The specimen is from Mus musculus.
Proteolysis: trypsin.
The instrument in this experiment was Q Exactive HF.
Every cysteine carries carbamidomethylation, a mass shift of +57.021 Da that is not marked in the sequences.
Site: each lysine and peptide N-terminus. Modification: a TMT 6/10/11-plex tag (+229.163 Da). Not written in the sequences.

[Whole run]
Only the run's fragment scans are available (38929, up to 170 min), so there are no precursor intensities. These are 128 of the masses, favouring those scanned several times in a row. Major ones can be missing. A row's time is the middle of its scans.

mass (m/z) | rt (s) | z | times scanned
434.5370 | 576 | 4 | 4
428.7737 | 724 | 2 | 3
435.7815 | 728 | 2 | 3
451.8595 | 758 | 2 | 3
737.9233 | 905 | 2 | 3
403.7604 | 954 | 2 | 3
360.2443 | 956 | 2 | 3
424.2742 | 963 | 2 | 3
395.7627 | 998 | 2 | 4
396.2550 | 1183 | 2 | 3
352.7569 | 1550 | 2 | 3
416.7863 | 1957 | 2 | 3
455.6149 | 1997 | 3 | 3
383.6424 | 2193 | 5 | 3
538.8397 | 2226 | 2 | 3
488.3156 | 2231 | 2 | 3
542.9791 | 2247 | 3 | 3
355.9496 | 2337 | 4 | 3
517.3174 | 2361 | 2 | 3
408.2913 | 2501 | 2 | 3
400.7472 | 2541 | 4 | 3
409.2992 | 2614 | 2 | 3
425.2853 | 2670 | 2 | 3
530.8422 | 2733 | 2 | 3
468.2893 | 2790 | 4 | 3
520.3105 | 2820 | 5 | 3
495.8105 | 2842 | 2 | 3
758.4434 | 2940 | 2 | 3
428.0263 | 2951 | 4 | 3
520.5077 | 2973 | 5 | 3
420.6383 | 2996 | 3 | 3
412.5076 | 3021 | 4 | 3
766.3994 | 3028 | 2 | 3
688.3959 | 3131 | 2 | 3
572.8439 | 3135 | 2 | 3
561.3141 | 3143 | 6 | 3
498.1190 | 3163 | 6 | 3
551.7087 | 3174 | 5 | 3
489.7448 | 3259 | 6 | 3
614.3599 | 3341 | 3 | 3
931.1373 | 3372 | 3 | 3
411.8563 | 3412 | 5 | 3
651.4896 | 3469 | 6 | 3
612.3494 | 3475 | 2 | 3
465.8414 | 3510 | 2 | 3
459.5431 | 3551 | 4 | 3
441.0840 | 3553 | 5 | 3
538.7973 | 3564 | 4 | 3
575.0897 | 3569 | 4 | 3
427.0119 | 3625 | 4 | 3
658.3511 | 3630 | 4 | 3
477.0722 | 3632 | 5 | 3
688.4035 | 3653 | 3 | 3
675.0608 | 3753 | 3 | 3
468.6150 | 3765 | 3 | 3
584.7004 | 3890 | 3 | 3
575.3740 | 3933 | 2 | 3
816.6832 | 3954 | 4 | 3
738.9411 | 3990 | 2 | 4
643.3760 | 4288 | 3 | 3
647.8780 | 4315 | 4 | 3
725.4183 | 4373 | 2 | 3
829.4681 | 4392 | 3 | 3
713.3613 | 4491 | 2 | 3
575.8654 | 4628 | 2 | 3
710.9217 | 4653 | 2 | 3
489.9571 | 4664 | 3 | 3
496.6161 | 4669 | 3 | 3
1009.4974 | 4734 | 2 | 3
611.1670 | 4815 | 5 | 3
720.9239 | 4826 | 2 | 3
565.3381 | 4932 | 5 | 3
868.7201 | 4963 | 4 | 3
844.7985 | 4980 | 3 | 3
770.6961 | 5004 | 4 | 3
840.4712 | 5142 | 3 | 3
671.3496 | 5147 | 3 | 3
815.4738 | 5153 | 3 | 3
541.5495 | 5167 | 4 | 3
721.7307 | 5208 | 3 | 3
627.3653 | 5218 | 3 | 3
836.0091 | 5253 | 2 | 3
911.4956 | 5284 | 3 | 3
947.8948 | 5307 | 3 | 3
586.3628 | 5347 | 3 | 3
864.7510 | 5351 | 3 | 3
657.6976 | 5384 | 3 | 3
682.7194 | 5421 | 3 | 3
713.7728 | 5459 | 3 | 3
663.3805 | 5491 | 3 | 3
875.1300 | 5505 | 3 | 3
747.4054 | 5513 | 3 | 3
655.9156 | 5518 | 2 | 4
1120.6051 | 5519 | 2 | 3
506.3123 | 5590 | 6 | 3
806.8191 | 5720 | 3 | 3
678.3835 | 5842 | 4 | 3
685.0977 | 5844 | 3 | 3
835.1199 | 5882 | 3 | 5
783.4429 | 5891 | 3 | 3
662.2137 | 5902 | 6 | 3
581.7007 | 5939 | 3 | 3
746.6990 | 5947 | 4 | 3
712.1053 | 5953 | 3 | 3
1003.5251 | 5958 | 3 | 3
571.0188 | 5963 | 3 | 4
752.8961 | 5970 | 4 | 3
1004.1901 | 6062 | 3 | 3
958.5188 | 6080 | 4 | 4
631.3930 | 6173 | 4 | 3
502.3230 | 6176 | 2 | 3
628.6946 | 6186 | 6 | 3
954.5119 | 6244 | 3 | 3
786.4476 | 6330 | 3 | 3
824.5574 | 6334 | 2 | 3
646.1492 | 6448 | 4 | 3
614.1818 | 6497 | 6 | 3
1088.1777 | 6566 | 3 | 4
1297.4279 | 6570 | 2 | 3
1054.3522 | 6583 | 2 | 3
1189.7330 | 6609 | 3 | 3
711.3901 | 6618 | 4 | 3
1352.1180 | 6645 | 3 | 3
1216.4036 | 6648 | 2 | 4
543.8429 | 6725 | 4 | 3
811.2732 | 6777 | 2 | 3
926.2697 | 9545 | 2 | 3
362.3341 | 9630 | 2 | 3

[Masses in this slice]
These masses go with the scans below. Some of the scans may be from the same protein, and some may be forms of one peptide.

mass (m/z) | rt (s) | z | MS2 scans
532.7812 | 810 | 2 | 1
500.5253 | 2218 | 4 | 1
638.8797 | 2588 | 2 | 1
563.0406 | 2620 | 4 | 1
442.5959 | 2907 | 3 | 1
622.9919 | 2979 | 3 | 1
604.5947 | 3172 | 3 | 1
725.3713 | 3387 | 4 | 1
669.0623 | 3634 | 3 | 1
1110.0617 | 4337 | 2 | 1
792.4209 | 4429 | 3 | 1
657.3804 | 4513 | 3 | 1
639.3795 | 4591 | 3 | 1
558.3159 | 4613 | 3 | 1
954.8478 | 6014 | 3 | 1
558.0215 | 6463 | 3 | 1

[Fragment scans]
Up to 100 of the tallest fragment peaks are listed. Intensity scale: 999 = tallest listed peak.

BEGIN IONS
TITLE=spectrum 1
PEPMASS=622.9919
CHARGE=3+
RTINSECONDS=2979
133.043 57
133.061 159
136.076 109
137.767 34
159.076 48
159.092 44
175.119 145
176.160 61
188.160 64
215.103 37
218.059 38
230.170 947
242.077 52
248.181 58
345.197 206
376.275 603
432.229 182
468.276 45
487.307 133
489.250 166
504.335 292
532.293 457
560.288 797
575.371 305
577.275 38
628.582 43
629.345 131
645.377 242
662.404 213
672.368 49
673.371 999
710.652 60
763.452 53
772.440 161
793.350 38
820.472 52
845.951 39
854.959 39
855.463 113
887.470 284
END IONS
Fragment annotation:
133.04,imm. C(cam)
159.08,internal GT
215.10,internal VD
218.06,internal CG
230.17,intact tag
376.28,y1
432.23,b2
487.31,y2-NH3
489.25,b3
504.34,y2
532.29,a4
560.29,b4
575.37,y3
645.38,y4-NH3
662.40,y4
673.37,b5
763.45,y5
772.44,b6
820.47,y6
887.47,b7
Possible identities:
* SDGALVDCGTSAQK (confidence 0.99)

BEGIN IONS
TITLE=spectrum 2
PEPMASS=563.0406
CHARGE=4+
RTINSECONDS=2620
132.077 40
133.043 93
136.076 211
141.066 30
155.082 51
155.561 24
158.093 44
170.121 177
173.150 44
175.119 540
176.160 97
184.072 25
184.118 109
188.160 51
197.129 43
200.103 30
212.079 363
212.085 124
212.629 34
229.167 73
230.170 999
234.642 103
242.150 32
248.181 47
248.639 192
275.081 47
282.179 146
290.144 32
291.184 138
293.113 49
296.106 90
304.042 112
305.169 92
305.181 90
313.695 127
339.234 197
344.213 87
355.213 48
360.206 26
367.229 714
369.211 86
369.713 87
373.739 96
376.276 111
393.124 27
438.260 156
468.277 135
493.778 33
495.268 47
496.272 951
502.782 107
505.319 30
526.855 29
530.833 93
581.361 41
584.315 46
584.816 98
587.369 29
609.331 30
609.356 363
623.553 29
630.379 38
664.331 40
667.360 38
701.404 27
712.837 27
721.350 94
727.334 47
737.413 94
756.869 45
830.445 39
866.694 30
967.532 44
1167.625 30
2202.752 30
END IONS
Fragment annotation:
133.04,imm. C(cam)
136.08,imm. Y
158.09,y1-NH3
175.12,y1
184.12,b1 2+
200.10,internal QA
230.17,intact tag
242.15,internal LQ
248.64,b2 2+
275.08,internal NC
290.14,y2
293.11,internal YE
305.18,b3 2+
339.23,a1
360.21,b4-H2O 2+
367.23,b1
369.21,b4 2+
373.74,y4 2+
438.26,y5 2+
468.28,a2
493.78,y6-H2O 2+
496.27,b2
502.78,y6 2+
581.36,a3
584.32,y7 2+
609.36,b3
630.38,y3-NH3
664.33,y8 2+
701.40,internal EVKD
712.84,y9-NH3 2+
721.35,y9 2+
737.41,b4
756.87,y10 2+
1167.63,y7
Possible identities:
* HELQANCYEEVKDR (confidence 0.99)

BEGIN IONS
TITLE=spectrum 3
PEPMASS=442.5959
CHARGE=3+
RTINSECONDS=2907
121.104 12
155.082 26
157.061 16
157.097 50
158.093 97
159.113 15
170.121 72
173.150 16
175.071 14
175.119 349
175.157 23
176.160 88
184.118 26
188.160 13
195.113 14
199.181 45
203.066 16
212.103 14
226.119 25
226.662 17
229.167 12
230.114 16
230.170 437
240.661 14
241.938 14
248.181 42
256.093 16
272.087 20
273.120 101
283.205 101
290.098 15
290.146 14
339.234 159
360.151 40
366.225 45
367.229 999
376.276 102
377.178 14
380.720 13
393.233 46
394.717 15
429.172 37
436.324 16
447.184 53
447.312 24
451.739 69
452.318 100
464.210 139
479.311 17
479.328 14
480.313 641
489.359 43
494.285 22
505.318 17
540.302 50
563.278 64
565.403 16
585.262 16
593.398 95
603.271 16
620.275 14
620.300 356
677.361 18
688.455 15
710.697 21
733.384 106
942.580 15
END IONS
Fragment annotation:
157.06,internal SS-H2O
157.10,internal GV
158.09,y1-NH3
175.07,internal SS
175.12,y1
184.12,b1 2+
203.07,internal SD
230.17,intact tag
240.66,b2 2+
272.09,internal SSD-H2O
273.12,y2-NH3
290.10,internal SSD
290.15,y2
339.23,a1
360.15,y3-NH3
367.23,b1
377.18,y3
447.18,y4-NH3
452.32,a2
464.21,y4
480.31,b2
563.28,y5
565.40,a3
593.40,b3
603.27,y6-NH3
620.30,y6
733.38,y7
Possible identities:
* HLIIGVSSDR (confidence 0.99)

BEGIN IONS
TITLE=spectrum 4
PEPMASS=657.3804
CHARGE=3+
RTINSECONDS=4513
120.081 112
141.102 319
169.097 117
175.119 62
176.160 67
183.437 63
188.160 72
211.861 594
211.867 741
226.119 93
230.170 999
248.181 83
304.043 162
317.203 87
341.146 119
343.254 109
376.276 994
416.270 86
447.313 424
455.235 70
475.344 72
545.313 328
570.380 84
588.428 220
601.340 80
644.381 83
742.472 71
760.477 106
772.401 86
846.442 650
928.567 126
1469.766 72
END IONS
Fragment annotation:
226.12,internal PAG
230.17,intact tag
317.20,b1
341.15,internal PAGD
376.28,y1
416.27,b2
475.34,y2
545.31,b3
588.43,y3
644.38,b4
742.47,y5-H2O
760.48,y5
846.44,b6
928.57,y7
Possible identities:
* SVEVSDPVPAGDLVK (confidence 0.99)

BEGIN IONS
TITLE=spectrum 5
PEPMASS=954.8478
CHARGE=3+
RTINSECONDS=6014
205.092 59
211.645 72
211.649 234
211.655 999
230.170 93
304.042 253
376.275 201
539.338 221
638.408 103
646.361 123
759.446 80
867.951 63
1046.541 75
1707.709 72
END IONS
Fragment annotation: no ion series assigned
Possible identities: no reliable match

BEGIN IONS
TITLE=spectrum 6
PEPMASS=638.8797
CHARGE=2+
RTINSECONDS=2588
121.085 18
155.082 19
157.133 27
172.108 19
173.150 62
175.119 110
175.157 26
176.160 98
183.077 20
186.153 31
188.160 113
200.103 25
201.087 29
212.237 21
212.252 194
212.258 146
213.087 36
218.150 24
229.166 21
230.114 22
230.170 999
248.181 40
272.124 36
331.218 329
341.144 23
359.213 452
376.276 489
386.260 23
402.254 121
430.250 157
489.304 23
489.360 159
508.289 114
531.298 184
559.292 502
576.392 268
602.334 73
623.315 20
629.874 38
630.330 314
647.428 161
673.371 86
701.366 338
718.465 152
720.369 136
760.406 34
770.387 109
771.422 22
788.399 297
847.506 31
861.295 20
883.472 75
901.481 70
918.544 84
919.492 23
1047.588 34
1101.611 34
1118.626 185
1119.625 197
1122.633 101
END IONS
Fragment annotation:
183.08,internal AE-H2O
201.09,internal AE
230.11,internal AAS
230.17,intact tag
272.12,internal AEA
331.22,a1
359.21,b1
376.28,y1
402.25,a2
430.25,b2
489.36,y2
531.30,a3
559.29,b3
576.39,y3
602.33,a4
629.87,parent-H2O 2+
630.33,b4
647.43,y4
673.37,a5
701.37,b5
718.47,y5
760.41,a6
770.39,b6-H2O
788.40,b6
847.51,y6
883.47,b7-H2O
901.48,b7
918.54,y7
Possible identities:
* EAEAASIK (confidence 0.99)

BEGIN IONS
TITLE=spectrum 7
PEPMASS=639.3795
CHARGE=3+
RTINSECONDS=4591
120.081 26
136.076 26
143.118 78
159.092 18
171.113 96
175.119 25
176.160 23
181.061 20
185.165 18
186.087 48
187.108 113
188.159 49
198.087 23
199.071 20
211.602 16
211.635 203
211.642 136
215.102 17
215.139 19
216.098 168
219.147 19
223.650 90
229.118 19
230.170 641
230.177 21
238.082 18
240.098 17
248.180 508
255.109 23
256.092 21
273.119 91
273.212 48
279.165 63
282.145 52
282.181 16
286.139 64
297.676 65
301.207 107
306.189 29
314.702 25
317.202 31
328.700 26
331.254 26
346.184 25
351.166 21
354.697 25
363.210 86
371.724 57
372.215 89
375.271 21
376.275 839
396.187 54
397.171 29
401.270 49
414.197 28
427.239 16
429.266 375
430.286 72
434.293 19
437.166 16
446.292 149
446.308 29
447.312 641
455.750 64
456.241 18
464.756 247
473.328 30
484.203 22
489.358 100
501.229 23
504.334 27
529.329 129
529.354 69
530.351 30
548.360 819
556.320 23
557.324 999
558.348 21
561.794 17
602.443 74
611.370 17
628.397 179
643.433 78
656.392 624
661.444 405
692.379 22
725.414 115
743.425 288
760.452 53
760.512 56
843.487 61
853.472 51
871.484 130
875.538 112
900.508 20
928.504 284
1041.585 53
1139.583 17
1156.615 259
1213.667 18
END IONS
Fragment annotation:
143.12,internal GL-CO
171.11,internal GL
186.09,internal QG
187.11,internal VS
198.09,internal SQ-H2O
215.10,internal DV
215.14,internal LT
216.10,internal SQ
229.12,internal LD
230.17,intact tag
255.11,internal SQG-H2O
273.12,internal SQG
273.21,a1
286.14,internal GLD
301.21,b1
376.28,y1
401.27,a2
414.20,internal QGLD
429.27,b2
430.29,y2-NH3
447.31,y2
529.33,a3
530.35,y3-H2O
548.36,y3
557.32,b3
628.40,a4
643.43,y4-H2O
656.39,b4
661.44,y4
725.41,b5-H2O
743.43,b5
760.51,y5
843.49,a6
853.47,b6-H2O
871.48,b6
875.54,y6
900.51,a7
928.50,b7
1041.59,b8
1139.58,b9-NH3
1156.62,b9
Possible identities:
* AQQVSQGLDVLTAK (confidence 0.99)

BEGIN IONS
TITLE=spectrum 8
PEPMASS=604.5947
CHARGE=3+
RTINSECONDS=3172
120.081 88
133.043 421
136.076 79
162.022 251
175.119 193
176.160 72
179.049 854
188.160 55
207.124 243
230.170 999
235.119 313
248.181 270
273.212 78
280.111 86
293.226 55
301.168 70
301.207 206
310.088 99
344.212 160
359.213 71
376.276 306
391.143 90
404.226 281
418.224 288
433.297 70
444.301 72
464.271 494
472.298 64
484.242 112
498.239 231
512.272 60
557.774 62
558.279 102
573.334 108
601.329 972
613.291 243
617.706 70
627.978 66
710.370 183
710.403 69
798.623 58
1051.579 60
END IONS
Fragment annotation:
120.08,imm. F
133.04,imm. C(cam)
136.08,imm. Y
179.05,y1
207.12,internal HP-CO
230.17,intact tag
235.12,internal HP
273.21,a1
301.17,b3 2+
301.21,b1
310.09,y2
418.22,b5 2+
464.27,b2
498.24,b6 2+
573.33,a3
601.33,b3
613.29,b8-H2O 2+
Possible identities:
* AYHPHCFTCVMC (confidence 0.99)

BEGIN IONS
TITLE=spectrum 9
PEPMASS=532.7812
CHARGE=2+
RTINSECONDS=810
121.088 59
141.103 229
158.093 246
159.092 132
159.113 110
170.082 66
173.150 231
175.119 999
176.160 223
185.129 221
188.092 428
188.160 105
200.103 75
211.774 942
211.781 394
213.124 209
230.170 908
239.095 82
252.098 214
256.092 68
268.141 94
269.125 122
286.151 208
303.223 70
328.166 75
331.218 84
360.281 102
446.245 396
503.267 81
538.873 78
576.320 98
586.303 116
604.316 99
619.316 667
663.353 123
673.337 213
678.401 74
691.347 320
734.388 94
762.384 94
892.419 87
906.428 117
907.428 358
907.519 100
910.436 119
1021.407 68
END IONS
Fragment annotation:
158.09,y1-NH3
175.12,y1
230.17,intact tag
286.15,y2-NH3
303.22,a1
331.22,b1
446.25,b2
503.27,b3
576.32,a4
586.30,b4-H2O
604.32,b4
619.32,y6
663.35,a5
673.34,b5-H2O
691.35,b5
734.39,a6
762.38,b6
Possible identities:
* TDGTSAQR (confidence 0.99)

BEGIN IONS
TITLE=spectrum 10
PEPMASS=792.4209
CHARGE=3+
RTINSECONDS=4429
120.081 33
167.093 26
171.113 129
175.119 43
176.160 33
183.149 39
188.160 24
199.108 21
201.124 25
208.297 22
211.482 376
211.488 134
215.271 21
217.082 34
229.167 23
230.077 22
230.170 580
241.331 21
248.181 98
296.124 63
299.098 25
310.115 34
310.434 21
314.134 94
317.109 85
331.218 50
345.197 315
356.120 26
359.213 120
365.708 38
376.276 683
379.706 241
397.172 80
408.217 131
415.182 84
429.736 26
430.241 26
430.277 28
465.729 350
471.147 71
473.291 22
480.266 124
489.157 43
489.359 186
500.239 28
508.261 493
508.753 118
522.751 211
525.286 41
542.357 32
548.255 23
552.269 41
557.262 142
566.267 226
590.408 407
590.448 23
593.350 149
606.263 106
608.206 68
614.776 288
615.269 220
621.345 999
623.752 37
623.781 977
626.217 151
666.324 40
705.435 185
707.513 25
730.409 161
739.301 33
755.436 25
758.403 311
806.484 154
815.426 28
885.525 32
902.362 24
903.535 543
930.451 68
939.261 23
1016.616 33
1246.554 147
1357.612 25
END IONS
Fragment annotation:
171.11,internal PT-CO
199.11,internal PT
217.08,internal TD
230.08,internal DN
230.17,intact tag
296.12,internal PTD-H2O
299.10,internal DNS-H2O
310.12,internal HGD
314.13,internal PTD
317.11,internal DNS
345.20,b1
376.28,y1
379.71,b4 2+
408.22,b5 2+
415.18,internal PTDT
465.73,b6 2+
480.27,a2
489.36,y2
508.26,b2
522.75,b7 2+
557.26,b8-H2O 2+
566.27,b8 2+
590.41,y3
593.35,a3
614.78,b9-H2O 2+
615.27,b9-NH3 2+
621.35,b3
623.78,b9 2+
705.44,y4
730.41,a4
758.40,b4
806.48,y5
815.43,b5
885.53,y6-H2O
903.54,y6
930.45,b6
1016.62,y7
1246.55,b9
Possible identities:
* DYLHGDNSDIIPTDTIK (confidence 0.99)

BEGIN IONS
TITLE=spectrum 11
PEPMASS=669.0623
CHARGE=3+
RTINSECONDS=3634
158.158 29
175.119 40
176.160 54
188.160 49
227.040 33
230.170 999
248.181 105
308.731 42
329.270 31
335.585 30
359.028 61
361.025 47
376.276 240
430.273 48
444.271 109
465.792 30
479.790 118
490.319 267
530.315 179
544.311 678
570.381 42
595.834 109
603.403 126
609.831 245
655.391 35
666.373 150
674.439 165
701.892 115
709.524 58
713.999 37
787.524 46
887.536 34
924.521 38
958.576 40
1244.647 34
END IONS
Fragment annotation:
230.17,intact tag
376.28,y1
444.27,b4 2+
479.79,b5 2+
490.32,y2
544.31,b6 2+
603.40,y3
609.83,b7 2+
666.37,b8 2+
674.44,y4
701.89,b9 2+
787.52,y5
887.54,b4
958.58,b5
Possible identities:
* GKNEAEMLAINK (confidence 0.99)

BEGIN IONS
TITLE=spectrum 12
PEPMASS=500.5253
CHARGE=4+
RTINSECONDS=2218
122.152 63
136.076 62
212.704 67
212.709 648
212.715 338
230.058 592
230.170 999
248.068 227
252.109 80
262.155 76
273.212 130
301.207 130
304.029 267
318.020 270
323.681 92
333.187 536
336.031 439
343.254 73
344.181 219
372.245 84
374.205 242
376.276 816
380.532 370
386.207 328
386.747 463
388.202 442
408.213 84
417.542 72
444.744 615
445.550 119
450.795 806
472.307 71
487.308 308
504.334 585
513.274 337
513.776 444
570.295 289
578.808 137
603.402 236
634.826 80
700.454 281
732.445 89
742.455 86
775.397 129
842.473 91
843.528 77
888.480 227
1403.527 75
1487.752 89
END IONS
Fragment annotation:
230.17,intact tag
323.68,b3 2+
376.28,y1
380.53,b7 3+
388.20,b4 2+
444.74,b5 2+
487.31,y2-NH3
504.33,y2
513.27,b6 2+
570.30,b7 2+
603.40,y3
732.45,y4
775.40,b4
888.48,b5
Possible identities:
* RMEELHNQEVQK (confidence 0.99)

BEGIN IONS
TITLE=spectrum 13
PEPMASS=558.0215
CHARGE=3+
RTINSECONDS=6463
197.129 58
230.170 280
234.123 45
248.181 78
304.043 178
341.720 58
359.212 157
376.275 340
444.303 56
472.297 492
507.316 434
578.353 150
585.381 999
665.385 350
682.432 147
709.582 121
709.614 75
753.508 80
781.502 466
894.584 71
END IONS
Fragment annotation:
197.13,internal PV
230.17,intact tag
359.21,b1
376.28,y1
444.30,a2
472.30,b2
507.32,y2
578.35,y3
585.38,b3
665.39,y4
682.43,b4
753.51,a5
781.50,b5
894.58,b6
Possible identities:
* ELLPVLISAMK (confidence 0.99)

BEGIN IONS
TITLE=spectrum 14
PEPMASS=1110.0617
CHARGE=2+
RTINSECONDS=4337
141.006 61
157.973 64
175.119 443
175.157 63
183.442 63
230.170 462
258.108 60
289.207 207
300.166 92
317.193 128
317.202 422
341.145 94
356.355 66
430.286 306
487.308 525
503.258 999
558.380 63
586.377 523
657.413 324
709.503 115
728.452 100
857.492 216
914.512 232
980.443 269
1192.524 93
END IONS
Fragment annotation:
175.12,y1
230.17,intact tag
258.11,internal AEG
289.21,a1
300.17,y3-NH3
317.19,y3
317.20,b1
341.15,internal PDQ
430.29,b2
487.31,b3
503.26,y5
558.38,a4
586.38,b4
657.41,b5
728.45,b6
857.49,b7
914.51,b8
980.44,y9
1192.52,y11
Possible identities:
* SLGVAAEGLPDQYADGEAAR (confidence 0.99)

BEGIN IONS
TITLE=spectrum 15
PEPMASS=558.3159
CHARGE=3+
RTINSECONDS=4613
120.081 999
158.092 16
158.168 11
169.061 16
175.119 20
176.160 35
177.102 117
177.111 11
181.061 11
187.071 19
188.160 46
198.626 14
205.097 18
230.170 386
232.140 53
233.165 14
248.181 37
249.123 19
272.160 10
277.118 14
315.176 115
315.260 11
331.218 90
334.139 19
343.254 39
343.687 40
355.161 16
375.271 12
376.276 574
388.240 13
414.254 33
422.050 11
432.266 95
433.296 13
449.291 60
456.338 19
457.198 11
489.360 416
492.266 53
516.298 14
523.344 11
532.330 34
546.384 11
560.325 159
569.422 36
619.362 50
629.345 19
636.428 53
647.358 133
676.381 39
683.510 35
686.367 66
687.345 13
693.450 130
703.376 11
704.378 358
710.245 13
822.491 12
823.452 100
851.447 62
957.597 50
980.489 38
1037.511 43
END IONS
Fragment annotation:
120.08,imm. F
169.06,internal EG-H2O
177.10,internal GF-CO
187.07,internal EG
205.10,internal GF
230.17,intact tag
249.12,internal FE-CO
277.12,internal FE
331.22,b1
334.14,internal GFE
376.28,y1
414.25,b2-H2O
432.27,b2
489.36,y2
532.33,a3
560.33,b3
619.36,a4
629.35,b4-H2O
636.43,y3
647.36,b4
676.38,a5
686.37,b5-H2O
687.35,b5-NH3
693.45,y4
704.38,b5
822.49,y5
823.45,a6
851.45,b6
980.49,b7
1037.51,b8
Possible identities:
* TTQSGFEGFLK (confidence 0.99)

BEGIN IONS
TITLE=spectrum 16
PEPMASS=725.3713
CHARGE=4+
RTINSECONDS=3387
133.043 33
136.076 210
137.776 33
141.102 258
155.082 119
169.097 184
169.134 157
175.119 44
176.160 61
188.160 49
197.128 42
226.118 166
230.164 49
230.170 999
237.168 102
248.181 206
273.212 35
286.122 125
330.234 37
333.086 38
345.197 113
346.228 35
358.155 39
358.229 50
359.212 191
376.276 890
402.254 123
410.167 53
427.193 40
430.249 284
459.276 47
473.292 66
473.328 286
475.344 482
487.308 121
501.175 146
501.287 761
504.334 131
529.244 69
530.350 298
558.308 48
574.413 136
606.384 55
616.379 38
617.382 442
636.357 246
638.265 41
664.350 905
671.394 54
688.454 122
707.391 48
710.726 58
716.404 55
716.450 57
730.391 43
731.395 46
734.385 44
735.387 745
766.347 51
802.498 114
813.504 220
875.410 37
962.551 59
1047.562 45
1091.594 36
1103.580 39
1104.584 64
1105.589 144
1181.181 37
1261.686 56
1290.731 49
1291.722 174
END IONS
Fragment annotation:
136.08,imm. Y
141.10,internal AP-CO
155.08,internal PG
169.10,internal AP
169.13,internal PV-CO
197.13,internal PV
230.17,intact tag
237.17,y2 2+
286.12,internal PGM
359.21,b1
376.28,y1
402.25,a2
427.19,internal PASGN
430.25,b2
473.29,a3
473.33,y2
501.29,b3
530.35,y3
617.38,y4
636.36,a4
664.35,b4
707.39,a5
716.45,y5
735.39,b5
813.50,y6
1261.69,y10
Possible identities:
* EAAYAPPASGNQNHPGMYPVSGPK (confidence 0.99)

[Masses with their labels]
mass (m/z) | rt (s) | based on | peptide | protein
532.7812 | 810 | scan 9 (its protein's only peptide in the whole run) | TDGTSAQR | Snx9 (rests on one peptide)
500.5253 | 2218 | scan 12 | RMEELHNQEVQK | Nono
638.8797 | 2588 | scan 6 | EAEAASIK | Vcl
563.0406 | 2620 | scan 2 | HELQANCYEEVKDR | Cfl1
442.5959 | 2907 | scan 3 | HLIIGVSSDR | Atp5f1c
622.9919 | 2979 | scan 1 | SDGALVDCGTSAQK | Spr
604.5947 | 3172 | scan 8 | AYHPHCFTCVMC | Lpp
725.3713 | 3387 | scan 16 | EAAYAPPASGNQNHPGMYPVSGPK | Lpp
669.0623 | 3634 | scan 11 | GKNEAEMLAINK | Ces2e
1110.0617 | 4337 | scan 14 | SLGVAAEGLPDQYADGEAAR | Gnmt
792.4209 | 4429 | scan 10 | DYLHGDNSDIIPTDTIK | Uox
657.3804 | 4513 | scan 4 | SVEVSDPVPAGDLVK | Tgm2
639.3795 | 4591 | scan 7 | AQQVSQGLDVLTAK | Vcl
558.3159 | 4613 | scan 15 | TTQSGFEGFLK | Uox
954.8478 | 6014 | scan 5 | unknown | -
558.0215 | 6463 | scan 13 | ELLPVLISAMK | Vcl

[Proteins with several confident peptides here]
- Scans 6, 7 and 13: 3 peptides of Vinculin (Vcl, Q64727). These scans cover residues 200-210, 353-366 and 1040-1047 of its 1066 residues.
- Scans 8 and 16: 2 peptides of Lipoma-preferred partner homolog (Lpp, Q8BFW7). These scans cover residues 330-353 and 495-506 of its 613 residues.
- Scans 10 and 15: 2 peptides of Uricase (Uox, P25688). These scans cover residues 56-72 and 165-175 of its 303 residues.